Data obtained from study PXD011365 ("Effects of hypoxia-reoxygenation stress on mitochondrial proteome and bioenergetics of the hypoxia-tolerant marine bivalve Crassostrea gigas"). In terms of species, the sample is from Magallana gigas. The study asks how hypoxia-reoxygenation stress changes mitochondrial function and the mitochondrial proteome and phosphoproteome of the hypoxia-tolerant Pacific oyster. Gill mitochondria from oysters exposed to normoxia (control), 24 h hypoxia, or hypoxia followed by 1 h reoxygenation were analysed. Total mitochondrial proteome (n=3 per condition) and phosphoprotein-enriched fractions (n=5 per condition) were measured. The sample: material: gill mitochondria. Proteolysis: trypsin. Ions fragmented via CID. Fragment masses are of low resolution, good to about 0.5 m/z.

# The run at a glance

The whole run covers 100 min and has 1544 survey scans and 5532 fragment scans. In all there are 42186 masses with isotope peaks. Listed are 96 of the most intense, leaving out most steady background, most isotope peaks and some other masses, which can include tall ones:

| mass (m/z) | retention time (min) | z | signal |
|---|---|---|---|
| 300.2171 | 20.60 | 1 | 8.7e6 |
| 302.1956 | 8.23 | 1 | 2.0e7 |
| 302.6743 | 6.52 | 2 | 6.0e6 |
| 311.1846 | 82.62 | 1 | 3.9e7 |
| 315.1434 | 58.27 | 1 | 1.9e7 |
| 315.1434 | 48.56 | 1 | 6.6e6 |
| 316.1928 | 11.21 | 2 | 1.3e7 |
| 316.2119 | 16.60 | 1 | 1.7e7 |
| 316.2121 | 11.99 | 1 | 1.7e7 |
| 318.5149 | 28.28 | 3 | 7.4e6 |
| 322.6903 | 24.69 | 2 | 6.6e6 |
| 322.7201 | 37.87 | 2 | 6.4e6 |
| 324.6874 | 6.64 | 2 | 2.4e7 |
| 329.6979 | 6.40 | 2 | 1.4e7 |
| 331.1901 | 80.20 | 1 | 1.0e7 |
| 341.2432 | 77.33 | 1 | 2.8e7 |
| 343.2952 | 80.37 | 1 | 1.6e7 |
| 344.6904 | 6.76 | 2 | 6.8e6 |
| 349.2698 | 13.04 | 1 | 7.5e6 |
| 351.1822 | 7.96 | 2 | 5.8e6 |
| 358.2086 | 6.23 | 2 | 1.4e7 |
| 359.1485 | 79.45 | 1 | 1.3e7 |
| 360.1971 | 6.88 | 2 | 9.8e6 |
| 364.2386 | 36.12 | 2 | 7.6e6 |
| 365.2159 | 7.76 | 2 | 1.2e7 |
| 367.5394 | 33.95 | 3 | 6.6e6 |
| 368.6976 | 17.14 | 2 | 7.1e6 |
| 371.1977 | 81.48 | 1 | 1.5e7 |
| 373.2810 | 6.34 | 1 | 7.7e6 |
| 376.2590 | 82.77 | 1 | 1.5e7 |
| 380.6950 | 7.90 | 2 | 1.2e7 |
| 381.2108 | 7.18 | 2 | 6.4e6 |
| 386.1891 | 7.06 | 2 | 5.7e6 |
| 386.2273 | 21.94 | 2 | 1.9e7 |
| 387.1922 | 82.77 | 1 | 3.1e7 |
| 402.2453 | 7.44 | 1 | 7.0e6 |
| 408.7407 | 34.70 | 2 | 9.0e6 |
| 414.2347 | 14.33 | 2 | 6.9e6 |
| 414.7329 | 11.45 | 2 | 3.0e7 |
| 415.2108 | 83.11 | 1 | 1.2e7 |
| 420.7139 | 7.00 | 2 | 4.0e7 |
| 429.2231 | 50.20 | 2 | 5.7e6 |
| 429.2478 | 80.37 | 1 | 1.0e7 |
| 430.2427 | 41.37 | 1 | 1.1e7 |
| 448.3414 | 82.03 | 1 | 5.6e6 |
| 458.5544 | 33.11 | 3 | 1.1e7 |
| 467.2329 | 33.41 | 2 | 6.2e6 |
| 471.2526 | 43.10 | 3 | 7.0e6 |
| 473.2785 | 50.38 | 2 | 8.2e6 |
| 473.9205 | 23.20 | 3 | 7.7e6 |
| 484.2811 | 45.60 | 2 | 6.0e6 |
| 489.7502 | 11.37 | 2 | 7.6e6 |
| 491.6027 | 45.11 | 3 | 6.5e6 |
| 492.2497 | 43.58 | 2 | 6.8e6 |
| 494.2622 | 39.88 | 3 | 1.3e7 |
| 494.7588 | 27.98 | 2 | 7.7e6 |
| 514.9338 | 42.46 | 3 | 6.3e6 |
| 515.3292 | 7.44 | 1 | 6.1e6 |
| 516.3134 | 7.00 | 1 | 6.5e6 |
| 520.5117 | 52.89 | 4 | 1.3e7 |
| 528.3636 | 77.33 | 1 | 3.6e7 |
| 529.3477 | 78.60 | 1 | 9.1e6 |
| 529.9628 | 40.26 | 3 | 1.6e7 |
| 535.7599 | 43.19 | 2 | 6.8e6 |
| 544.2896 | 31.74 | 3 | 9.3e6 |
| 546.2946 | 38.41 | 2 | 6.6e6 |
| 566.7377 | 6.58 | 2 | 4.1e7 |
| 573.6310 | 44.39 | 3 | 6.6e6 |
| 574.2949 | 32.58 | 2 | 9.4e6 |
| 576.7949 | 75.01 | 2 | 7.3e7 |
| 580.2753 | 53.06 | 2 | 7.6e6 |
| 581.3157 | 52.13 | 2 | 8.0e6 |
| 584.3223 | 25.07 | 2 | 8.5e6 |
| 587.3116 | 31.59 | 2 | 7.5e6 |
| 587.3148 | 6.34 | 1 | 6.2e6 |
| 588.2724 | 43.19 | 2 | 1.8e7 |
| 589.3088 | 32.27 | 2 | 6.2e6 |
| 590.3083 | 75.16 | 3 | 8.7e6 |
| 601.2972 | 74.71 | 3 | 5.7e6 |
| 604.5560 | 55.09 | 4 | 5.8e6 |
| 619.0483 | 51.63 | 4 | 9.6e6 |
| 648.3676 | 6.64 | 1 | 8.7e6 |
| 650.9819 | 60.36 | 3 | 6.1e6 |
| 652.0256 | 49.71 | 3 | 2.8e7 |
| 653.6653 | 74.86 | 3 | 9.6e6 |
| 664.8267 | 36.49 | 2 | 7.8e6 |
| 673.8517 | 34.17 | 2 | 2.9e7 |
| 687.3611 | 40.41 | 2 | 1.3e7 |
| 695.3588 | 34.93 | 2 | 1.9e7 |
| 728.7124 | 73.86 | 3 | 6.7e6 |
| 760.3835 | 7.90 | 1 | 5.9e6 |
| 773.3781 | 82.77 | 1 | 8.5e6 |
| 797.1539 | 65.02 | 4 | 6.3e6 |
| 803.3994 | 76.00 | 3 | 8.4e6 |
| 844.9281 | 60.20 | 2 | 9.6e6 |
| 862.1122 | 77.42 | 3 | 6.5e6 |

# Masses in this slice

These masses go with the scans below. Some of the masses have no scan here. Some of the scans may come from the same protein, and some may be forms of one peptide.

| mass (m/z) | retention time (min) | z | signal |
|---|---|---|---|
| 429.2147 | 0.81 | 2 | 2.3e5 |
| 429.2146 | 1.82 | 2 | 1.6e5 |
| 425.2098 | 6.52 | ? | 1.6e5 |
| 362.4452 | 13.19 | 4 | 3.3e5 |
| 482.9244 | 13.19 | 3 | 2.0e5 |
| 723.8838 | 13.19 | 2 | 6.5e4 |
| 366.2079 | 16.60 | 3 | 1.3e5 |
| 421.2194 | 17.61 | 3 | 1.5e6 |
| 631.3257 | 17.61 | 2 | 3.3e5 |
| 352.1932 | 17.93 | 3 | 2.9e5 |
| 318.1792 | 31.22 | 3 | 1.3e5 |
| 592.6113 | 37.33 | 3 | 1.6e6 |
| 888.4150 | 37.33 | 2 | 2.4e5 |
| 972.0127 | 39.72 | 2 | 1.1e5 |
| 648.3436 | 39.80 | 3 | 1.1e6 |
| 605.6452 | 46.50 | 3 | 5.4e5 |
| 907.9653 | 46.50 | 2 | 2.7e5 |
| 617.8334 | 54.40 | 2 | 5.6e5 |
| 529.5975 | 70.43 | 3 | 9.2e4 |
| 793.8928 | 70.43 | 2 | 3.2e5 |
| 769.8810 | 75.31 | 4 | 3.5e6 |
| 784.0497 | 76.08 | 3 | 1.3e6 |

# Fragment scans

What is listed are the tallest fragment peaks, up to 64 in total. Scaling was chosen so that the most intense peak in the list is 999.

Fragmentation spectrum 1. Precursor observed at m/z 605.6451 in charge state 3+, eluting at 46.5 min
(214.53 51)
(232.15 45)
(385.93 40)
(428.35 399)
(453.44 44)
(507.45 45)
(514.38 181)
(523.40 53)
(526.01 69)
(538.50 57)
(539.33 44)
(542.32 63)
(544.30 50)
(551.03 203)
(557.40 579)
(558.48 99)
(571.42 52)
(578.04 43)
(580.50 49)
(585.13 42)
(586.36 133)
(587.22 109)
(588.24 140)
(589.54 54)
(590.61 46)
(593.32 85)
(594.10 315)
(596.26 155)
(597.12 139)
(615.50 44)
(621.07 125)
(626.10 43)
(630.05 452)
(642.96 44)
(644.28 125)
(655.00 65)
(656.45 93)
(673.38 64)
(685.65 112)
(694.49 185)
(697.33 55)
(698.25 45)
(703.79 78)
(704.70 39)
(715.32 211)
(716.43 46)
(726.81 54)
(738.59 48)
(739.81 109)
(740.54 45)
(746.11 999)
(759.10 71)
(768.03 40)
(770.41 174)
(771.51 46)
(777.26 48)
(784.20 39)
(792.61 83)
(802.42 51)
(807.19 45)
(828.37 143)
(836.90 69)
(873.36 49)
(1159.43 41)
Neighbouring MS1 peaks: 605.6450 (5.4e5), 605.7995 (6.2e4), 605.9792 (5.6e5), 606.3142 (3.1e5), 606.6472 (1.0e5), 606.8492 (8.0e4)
Fragment ions: 557.40 = y5+, 630.05 = b14++, 428.35 = y4+, 715.32 = b8+, 551.03 = y11++, 694.49 = b15++, 514.38 = b12-H2O++, 770.41 = y7+, 828.37 = y17-H2O++ or y17-NH3++, 586.36 = y12++, 621.07 = b14-H2O++, 644.28 = b7+, 685.65 = b15-H2O++, 558.48 = y5+ iso1, 656.45 = y6+, 792.61 = b17++ or y16-H2O++, 836.90 = y17++, 697.33 = b8-H2O+, 523.40 = b12++, 802.42 = b9+, 580.50 = b13++, 873.36 = b10+, 716.43 = b8+ iso1, 771.51 = y7+ iso1, 507.45 = y10++, 232.15 = y2+, 642.96 = y13++
Top hit: AAADTTLASATANVEPVGR
Probability correct: 99%
Protein: Guanine nucleotide-binding protein subunit beta (CGI_10019080, K1PWZ3, Magallana gigas)

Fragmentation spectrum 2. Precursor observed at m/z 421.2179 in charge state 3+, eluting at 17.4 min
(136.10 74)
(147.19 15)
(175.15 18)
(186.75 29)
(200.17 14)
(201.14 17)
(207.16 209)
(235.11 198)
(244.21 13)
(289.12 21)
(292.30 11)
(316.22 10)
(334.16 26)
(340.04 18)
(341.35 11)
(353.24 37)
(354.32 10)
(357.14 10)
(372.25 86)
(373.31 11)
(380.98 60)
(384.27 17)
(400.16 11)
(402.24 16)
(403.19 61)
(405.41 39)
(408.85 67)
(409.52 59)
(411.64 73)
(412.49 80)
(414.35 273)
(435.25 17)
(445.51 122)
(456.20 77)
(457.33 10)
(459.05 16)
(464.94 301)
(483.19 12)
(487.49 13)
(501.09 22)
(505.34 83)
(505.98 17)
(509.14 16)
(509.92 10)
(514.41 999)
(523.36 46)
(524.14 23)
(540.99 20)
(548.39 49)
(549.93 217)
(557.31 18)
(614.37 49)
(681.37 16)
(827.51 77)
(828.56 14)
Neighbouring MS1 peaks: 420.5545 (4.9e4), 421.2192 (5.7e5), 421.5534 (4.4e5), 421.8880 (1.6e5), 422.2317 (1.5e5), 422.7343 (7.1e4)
Fragment ions: 514.41 = y10++, 464.94 = y9++, 414.35 = y8++, 549.93 = y11++, 207.16 = a2+, 235.11 = b2+, 445.51 = b9++, 372.25 = y3+, 505.34 = y10-H2O++, 827.51 = y8+, 186.75 = y3++, 334.16 = b3+, 828.56 = y8+ iso1, 373.31 = y3+ iso1
Top hit: YAVTPGGEDPKK
Probability correct: 99%
Protein: Sodium/potassium-transporting ATPase subunit alpha (CGI_10005591, K1R0L4, Magallana gigas)

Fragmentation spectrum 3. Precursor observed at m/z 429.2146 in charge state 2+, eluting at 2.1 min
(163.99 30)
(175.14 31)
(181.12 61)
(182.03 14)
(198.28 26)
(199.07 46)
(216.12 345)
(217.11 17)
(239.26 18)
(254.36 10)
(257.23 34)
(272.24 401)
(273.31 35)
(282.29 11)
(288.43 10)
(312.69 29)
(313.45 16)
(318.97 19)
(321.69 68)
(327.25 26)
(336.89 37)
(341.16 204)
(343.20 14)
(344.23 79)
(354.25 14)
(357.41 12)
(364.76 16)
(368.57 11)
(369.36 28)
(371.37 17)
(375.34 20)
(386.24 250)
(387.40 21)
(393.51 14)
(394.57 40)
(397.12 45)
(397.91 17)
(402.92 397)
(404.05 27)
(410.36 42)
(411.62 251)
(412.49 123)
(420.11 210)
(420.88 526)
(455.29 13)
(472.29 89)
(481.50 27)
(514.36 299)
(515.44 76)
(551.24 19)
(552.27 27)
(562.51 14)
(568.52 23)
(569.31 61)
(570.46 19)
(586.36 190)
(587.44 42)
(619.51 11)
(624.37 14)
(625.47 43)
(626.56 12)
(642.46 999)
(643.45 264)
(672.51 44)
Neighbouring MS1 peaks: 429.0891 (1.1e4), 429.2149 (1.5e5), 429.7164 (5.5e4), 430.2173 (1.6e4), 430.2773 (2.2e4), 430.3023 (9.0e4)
Fragment ions: 642.46 = y5+, 272.24 = y2+, 216.12 = b2+, 514.36 = y4+, 643.45 = y5+ iso1, 386.24 = y3+, 420.11 = precursor-H2O++, 586.36 = b5+, 472.29 = b4+, 344.23 = b3+, 515.44 = y4+ iso1, 321.69 = y5++, 569.31 = b5-NH3+, 199.07 = b2-NH3+, 587.44 = b5+ iso1, 175.14 = y1+, 327.25 = b3-NH3+, 198.28 = b2-H2O+, 387.40 = y3+ iso1, 570.46 = b5-NH3+ iso1
Top hit: SQQQNPR
Probability correct: 99%
Protein: Sodium/potassium-transporting ATPase subunit alpha (CGI_10005591, K1R0L4, Magallana gigas)

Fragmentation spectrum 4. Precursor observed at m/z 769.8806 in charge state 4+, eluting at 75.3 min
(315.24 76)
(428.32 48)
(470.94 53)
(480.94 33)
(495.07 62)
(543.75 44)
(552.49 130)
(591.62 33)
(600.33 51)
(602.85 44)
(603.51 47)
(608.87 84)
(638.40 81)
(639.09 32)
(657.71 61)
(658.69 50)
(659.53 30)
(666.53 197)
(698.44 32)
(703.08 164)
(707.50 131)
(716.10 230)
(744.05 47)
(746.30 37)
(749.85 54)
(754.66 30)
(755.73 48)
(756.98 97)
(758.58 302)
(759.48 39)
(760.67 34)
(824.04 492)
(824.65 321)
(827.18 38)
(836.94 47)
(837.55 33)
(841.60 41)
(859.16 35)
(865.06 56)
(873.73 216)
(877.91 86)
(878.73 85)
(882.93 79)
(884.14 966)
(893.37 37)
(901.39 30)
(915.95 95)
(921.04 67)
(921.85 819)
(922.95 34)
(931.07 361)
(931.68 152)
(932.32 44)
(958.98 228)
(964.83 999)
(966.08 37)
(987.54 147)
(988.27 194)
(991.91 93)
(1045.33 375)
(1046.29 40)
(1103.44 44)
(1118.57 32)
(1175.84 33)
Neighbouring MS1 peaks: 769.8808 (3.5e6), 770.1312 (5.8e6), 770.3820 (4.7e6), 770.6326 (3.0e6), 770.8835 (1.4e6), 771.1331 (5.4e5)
Fragment ions: 964.83 = y24+++, 884.14 = y22+++, 921.85 = y23+++, 824.04 = y13++, 1045.33 = y17++, 931.07 = y15++, 716.10 = b13++, 873.73 = y14++, 666.53 = b12++, 703.08 = y11++, 987.54 = y16++, 552.49 = b10++, 608.87 = b11++, 638.40 = y10++, 315.24 = b3+, 428.32 = b4+, 836.94 = b15++, 1103.44 = b10+, 841.60 = b8+, 1118.57 = y18++, 901.39 = b16++
Top hit: NAEIGNKNFDLDVLEEAYTTEHWLVR
Probability correct: 99%
Protein: Dolichyl-diphosphooligosaccharide--protein glycosyltransferase subunit STT3A (A0A8W8NHW1, Magallana gigas)

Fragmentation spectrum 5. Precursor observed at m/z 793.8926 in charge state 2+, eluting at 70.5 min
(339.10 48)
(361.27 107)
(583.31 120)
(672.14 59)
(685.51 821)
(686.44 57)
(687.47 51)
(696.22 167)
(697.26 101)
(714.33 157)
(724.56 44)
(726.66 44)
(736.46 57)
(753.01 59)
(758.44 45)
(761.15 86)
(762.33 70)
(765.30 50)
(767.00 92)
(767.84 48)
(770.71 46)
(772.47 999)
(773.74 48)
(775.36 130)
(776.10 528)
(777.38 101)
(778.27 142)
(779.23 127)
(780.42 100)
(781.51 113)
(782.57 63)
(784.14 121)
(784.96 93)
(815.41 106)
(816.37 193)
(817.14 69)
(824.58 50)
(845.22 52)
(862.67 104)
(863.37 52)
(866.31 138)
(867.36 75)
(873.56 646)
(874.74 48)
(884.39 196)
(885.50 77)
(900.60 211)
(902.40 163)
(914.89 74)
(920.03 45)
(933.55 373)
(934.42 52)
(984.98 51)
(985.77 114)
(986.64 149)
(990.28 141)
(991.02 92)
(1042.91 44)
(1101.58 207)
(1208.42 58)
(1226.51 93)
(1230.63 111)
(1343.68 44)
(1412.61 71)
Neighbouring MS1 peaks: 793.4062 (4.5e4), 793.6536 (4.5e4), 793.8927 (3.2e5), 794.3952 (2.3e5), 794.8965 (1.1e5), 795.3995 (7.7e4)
Fragment ions: 772.47 = y6+, 685.51 = y5+, 873.56 = y7+, 1101.58 = y9+, 884.39 = b8-H2O+, 902.40 = b8+, 714.33 = b6+, 986.64 = y8+, 583.31 = b5-H2O+, 1230.63 = y10+, 361.27 = y2+, 815.41 = b7+, 1226.51 = b11+, 1412.61 = b12+, 874.74 = y7+ iso1, 339.10 = b3-H2O+, 1343.68 = y11+
Top hit: ENLEDLTSPNLWR
Probability correct: 99%
Protein: Aquaporin-4 (A0A8W8JWW8, Magallana gigas)

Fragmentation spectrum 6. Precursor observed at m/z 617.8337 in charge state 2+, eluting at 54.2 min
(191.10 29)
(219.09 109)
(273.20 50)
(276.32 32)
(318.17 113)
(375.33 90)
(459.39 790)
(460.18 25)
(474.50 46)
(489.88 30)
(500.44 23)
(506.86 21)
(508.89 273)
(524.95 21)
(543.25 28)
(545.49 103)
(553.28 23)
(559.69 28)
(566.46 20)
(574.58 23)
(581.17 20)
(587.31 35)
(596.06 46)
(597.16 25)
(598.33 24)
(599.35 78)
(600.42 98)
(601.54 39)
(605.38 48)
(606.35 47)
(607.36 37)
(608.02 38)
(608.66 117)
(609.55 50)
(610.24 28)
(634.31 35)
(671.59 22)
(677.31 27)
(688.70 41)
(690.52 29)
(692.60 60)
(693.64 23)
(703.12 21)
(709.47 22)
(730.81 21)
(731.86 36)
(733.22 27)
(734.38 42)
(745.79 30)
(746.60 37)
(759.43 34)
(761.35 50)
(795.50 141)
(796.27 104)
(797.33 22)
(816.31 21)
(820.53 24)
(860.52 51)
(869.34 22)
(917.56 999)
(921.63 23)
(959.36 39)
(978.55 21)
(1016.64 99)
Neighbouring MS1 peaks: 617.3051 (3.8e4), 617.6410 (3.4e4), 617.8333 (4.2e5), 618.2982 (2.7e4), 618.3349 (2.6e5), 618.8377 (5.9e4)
Fragment ions: 917.56 = y8+, 459.39 = y8++, 508.89 = y9++, 608.66 = precursor-H2O++, 318.17 = b3+, 219.09 = b2+, 545.49 = y5+, 1016.64 = y9+, 375.33 = y3+, 692.60 = y6+, 860.52 = b8+, 761.35 = b7+, 474.50 = y4+, 276.32 = y2+, 690.52 = b6+, 191.10 = a2+, 543.25 = b5+, 820.53 = y7+, 693.64 = y6+ iso1
Top hit: SMVPQFAVVTR
Probability correct: 99%
Protein: Sodium/potassium-transporting ATPase subunit alpha (CGI_10005591, K1R0L4, Magallana gigas)

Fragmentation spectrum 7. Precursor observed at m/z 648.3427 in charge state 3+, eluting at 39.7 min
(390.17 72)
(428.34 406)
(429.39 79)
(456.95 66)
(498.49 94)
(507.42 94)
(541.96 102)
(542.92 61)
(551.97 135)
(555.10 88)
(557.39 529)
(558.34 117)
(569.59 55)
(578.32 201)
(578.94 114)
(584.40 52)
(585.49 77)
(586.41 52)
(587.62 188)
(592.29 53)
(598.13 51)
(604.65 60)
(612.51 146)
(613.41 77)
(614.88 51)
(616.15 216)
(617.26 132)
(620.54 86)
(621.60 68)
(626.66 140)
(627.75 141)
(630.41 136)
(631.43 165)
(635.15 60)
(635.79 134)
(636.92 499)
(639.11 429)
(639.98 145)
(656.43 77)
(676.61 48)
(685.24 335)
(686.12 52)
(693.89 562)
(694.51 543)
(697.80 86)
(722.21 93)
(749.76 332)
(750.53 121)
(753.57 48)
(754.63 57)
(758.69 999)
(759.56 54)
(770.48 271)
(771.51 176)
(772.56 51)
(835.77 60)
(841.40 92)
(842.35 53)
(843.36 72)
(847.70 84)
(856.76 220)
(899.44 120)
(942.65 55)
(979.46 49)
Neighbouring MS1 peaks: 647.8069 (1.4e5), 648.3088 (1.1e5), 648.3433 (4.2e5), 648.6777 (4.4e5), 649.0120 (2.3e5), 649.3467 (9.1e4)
Relative to scan 1, this peptide measures about 128.09 Da heavier. Recurring here: that scan's y4+, y5+, y6+, y7+ and y10++. Moved by the same mass, divided by the ion's charge: that scan's b12++ to 587.62 (b13++ here), b15++ to 758.69 (b16++ here).
Fragment ions: 758.69 = b16++, 557.39 = y5+, 428.34 = y4+, 770.48 = y7+, 856.76 = b18++, 587.62 = b13++, 631.43 = a7+, 551.97 = b12++, 507.42 = y10++, 841.40 = y8+, 847.70 = b18-H2O++, 429.39 = y4+ iso1, 656.43 = y6+, 942.65 = y9+, 842.35 = y8+ iso1
Top hit: KAAADTTLASATANVEPVGR
Probability correct: 99%
Protein: Guanine nucleotide-binding protein subunit beta (CGI_10019080, K1PWZ3, Magallana gigas)

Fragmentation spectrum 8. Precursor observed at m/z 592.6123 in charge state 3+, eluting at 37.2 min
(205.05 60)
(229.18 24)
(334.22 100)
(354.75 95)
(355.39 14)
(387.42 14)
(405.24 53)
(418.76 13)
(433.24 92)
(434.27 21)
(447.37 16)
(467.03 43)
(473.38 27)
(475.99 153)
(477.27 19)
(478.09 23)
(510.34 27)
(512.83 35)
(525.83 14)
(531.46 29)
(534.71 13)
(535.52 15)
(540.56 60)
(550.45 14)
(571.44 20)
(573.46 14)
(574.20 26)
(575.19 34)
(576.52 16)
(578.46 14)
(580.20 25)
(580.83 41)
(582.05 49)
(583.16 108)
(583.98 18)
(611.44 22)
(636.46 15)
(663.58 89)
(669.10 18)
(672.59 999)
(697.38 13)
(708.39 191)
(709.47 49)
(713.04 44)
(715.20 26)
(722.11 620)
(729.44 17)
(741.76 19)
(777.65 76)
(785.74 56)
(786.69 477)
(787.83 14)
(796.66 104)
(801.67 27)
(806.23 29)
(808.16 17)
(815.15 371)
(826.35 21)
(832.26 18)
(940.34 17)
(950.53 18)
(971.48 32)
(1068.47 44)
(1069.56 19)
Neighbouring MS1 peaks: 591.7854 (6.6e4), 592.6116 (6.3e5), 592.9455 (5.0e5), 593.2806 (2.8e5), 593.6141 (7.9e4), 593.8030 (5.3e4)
Fragment ions: 672.59 = y12++, 722.11 = y13++, 786.69 = y14++, 815.15 = y15++, 708.39 = y6+, 475.99 = y9++, 583.16 = b11++, 334.22 = b3+, 354.75 = y6++ or y10-H2O+++, 433.24 = b4+, 663.58 = y12-H2O++, 205.05 = b2+, 540.56 = y10++, 709.47 = y6+ iso1, 1068.47 = b10+, 510.34 = y4+, 801.67 = b15++, 611.44 = y5+, 826.35 = b7+, 434.27 = b4+ iso1, 1069.56 = b10+ iso1
Top hit: FGEVYTEGGKPTGYDR
Probability correct: 99%
Protein: Dolichyl-diphosphooligosaccharide--protein glycosyltransferase subunit STT3A (A0A8W8NHW1, Magallana gigas)

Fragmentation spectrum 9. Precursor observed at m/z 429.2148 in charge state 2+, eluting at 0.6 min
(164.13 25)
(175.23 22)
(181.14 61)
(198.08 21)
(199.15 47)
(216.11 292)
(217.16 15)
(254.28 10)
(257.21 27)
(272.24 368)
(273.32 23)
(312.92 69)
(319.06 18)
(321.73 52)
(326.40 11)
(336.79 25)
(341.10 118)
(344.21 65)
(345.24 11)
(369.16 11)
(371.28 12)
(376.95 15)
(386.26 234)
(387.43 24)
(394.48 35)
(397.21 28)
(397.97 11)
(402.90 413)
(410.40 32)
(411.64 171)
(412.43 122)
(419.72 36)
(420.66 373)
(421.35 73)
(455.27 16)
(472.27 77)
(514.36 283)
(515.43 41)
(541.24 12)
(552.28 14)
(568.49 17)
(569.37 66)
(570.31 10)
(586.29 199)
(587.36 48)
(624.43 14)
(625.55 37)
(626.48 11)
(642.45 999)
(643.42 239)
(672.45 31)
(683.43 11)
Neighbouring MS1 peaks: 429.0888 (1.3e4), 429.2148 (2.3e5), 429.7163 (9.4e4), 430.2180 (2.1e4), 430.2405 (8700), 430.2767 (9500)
The same precursor as scan 3, but 2 min earlier. Recurring here: scan 3's b4+, b5+, y1+, y2+, y3+, y4+, y5+ and y5++.
Fragment ions: 642.45 = y5+, 420.66 = precursor-H2O++, 272.24 = y2+, 216.11 = b2+, 514.36 = y4+, 643.42 = y5+ iso1, 386.26 = y3+, 586.29 = b5+, 472.27 = b4+, 569.37 = b5-NH3+, 344.21 = b3+, 321.73 = y5++, 587.36 = b5+ iso1, 199.15 = b2-NH3+, 515.43 = y4+ iso1, 387.43 = y3+ iso1, 175.23 = y1+, 198.08 = b2-H2O+, 570.31 = b5-NH3+ iso1
Top hit: SQQQNPR
Probability correct: 99%
Protein: Sodium/potassium-transporting ATPase subunit alpha (CGI_10005591, K1R0L4, Magallana gigas)

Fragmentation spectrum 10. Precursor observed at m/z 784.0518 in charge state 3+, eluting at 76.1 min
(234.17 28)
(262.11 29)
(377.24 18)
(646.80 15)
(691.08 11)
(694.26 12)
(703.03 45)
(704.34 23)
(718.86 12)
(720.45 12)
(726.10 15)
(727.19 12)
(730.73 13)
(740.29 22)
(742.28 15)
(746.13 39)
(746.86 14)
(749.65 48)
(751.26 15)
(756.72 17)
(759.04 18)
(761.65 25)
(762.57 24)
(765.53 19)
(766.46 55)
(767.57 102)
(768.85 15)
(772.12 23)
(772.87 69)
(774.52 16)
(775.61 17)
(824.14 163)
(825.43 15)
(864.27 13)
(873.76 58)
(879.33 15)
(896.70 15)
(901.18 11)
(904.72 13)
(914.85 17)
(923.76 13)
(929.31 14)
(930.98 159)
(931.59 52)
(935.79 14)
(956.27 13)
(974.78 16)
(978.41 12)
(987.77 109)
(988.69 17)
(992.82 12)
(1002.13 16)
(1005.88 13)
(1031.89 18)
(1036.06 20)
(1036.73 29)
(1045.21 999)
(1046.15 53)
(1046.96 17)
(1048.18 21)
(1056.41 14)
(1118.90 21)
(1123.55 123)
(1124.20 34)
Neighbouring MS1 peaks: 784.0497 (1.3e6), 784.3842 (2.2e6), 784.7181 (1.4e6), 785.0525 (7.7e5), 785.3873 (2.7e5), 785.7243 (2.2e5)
Compared with scan 4, this peptide measures about 726.36 Da lighter. The peaks in common include scan 4's y11++, y13++, y14++, y15++, y16++, y17++ and y18++.
Fragment ions: 1045.21 = y17++, 824.14 = y13++, 930.98 = y15++, 987.77 = y16++, 767.57 = y12++, 873.76 = y14++, 703.03 = y11++, 746.13 = y18+++, 262.11 = b2+, 234.17 = a2+, 704.34 = b6+, 1118.90 = y18++
Top hit: NFDLDVLEEAYTTEHWLVR
Probability correct: 90%
Protein: Dolichyl-diphosphooligosaccharide--protein glycosyltransferase subunit STT3A (A0A8W8NHW1, Magallana gigas)

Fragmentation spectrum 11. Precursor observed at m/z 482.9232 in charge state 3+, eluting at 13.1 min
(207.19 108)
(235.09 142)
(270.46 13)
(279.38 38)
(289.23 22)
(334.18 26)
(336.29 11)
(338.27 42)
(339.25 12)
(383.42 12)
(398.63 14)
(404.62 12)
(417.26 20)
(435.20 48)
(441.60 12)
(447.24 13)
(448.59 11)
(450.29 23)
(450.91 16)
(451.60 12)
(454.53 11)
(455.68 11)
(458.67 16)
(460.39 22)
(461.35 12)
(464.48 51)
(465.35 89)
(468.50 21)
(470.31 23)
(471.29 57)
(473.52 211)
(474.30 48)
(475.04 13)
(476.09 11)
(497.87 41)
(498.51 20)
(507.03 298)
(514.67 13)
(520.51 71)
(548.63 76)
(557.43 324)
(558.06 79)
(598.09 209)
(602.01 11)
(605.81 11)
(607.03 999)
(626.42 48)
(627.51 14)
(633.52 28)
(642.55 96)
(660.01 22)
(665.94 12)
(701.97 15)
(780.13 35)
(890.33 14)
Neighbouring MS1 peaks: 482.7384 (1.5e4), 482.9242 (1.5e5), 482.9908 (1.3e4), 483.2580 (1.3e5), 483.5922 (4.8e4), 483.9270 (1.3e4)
Relative to scan 2, this peptide measures about 185.12 Da heavier. Shared peaks include that scan's b2+ and b3+. Moved by the same mass, divided by the ion's charge: that scan's y3++ to 279.38 (y5++ here), y8++ to 507.03 (y10++ here), y10++ to 607.03 (y12++ here), y11++ to 642.55 (y13++ here).
Fragment ions: 607.03 = y12++, 557.43 = y5+ or y11++, 507.03 = y10++, 598.09 = y12-H2O++, 235.09 = b2+, 207.19 = a2+, 642.55 = y13++, 435.20 = b4+, 497.87 = y10-H2O++, 279.38 = y5++, 633.52 = y13-H2O++, 334.18 = b3+, 460.39 = y4+
Top hit: YAVTPGGEDPKKGK
Probability correct: 99%
Protein: Sodium/potassium-transporting ATPase subunit alpha (CGI_10005591, K1R0L4, Magallana gigas)

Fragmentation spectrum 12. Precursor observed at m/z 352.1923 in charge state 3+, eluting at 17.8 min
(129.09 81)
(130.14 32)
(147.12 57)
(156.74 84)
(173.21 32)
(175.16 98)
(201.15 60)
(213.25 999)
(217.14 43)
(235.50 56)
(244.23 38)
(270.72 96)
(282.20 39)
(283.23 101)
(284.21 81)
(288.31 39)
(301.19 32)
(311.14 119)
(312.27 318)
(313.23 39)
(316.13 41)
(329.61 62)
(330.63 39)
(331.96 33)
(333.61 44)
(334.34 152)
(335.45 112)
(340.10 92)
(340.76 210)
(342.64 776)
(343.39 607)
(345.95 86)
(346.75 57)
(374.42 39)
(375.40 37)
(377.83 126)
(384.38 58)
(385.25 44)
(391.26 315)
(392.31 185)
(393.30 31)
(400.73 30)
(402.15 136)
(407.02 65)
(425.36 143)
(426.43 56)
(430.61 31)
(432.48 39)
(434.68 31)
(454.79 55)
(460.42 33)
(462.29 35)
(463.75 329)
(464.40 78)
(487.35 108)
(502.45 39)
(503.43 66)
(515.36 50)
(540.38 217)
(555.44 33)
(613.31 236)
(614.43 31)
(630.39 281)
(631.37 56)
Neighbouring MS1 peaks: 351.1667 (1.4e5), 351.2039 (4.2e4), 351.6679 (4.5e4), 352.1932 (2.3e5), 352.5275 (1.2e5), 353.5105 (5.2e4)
Fragment ions: 213.25 = y3++, 463.75 = y8++, 312.27 = y2+, 630.39 = b6+, 613.31 = b6-NH3+, 540.38 = y4+, 425.36 = y3+, 402.15 = b4+, 377.83 = y6++, 283.23 = b3-H2O+, 175.16 = y1+, 270.72 = y4++, 156.74 = y2++, 426.43 = y3+ iso1, 631.37 = b6+ iso1, 515.36 = b5+, 301.19 = b3+, 614.43 = b6-NH3+ iso1
Top hit: KGDTLDIHR
Probability correct: 99%
Protein: Magnesium transporter protein 1 (A0A8W8L2E9, Magallana gigas)

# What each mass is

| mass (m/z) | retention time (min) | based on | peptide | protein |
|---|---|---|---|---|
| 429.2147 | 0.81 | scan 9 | SQQQNPR | Sodium/potassium-transporting ATPase subunit alpha (K1R0L4) |
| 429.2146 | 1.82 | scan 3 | SQQQNPR | Sodium/potassium-transporting ATPase subunit alpha (K1R0L4) |
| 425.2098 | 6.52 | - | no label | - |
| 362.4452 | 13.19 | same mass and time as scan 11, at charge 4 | YAVTPGGEDPKKGK | Sodium/potassium-transporting ATPase subunit alpha (K1R0L4) |
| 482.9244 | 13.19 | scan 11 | YAVTPGGEDPKKGK | Sodium/potassium-transporting ATPase subunit alpha (K1R0L4) |
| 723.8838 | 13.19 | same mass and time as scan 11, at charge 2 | YAVTPGGEDPKKGK | Sodium/potassium-transporting ATPase subunit alpha (K1R0L4) |
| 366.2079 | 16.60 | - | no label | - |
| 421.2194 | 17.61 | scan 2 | YAVTPGGEDPKK | Sodium/potassium-transporting ATPase subunit alpha (K1R0L4) |
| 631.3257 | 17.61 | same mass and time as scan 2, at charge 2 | YAVTPGGEDPKK | Sodium/potassium-transporting ATPase subunit alpha (K1R0L4) |
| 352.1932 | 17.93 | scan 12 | KGDTLDIHR | Magnesium transporter protein 1 (A0A8W8L2E9) |
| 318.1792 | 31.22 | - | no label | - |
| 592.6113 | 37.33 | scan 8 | FGEVYTEGGKPTGYDR | Dolichyl-diphosphooligosaccharide--protein glycosyltransferase subunit STT3A (A0A8W8NHW1) |
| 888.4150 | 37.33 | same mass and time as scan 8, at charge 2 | FGEVYTEGGKPTGYDR | Dolichyl-diphosphooligosaccharide--protein glycosyltransferase subunit STT3A (A0A8W8NHW1) |
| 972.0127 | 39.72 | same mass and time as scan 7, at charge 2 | KAAADTTLASATANVEPVGR | Guanine nucleotide-binding protein subunit beta (K1PWZ3) |
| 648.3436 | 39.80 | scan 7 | KAAADTTLASATANVEPVGR | Guanine nucleotide-binding protein subunit beta (K1PWZ3) |
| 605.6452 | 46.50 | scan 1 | AAADTTLASATANVEPVGR | Guanine nucleotide-binding protein subunit beta (K1PWZ3) |
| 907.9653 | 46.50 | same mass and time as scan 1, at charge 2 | AAADTTLASATANVEPVGR | Guanine nucleotide-binding protein subunit beta (K1PWZ3) |
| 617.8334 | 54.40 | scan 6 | SMVPQFAVVTR | Sodium/potassium-transporting ATPase subunit alpha (K1R0L4) |
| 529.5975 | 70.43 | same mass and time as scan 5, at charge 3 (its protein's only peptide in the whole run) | ENLEDLTSPNLWR | Aquaporin-4 (A0A8W8JWW8) (rests on one peptide) |
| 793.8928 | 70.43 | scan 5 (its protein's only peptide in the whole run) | ENLEDLTSPNLWR | Aquaporin-4 (A0A8W8JWW8) (rests on one peptide) |
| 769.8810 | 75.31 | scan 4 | NAEIGNKNFDLDVLEEAYTTEHWLVR | Dolichyl-diphosphooligosaccharide--protein glycosyltransferase subunit STT3A (A0A8W8NHW1) |
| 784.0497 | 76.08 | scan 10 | NFDLDVLEEAYTTEHWLVR | Dolichyl-diphosphooligosaccharide--protein glycosyltransferase subunit STT3A (A0A8W8NHW1) |

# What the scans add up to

- Scans 1 and 7: 2 peptides of Guanine nucleotide-binding protein subunit beta (CGI_10019080, K1PWZ3, Magallana gigas). These scans cover residues 24-43 of its 341 residues.
- Scans 2, 3, 6, 9 and 11: 4 peptides of Sodium/potassium-transporting ATPase subunit alpha (CGI_10005591, K1R0L4, Magallana gigas). These scans cover residues 42-48, 54-67 and 207-217 of its 1050 residues.
- Scans 4, 8 and 10: 3 peptides of Dolichyl-diphosphooligosaccharide--protein glycosyltransferase subunit STT3A (A0A8W8NHW1, Magallana gigas). These scans cover residues 655-670 and 673-698 of its 710 residues.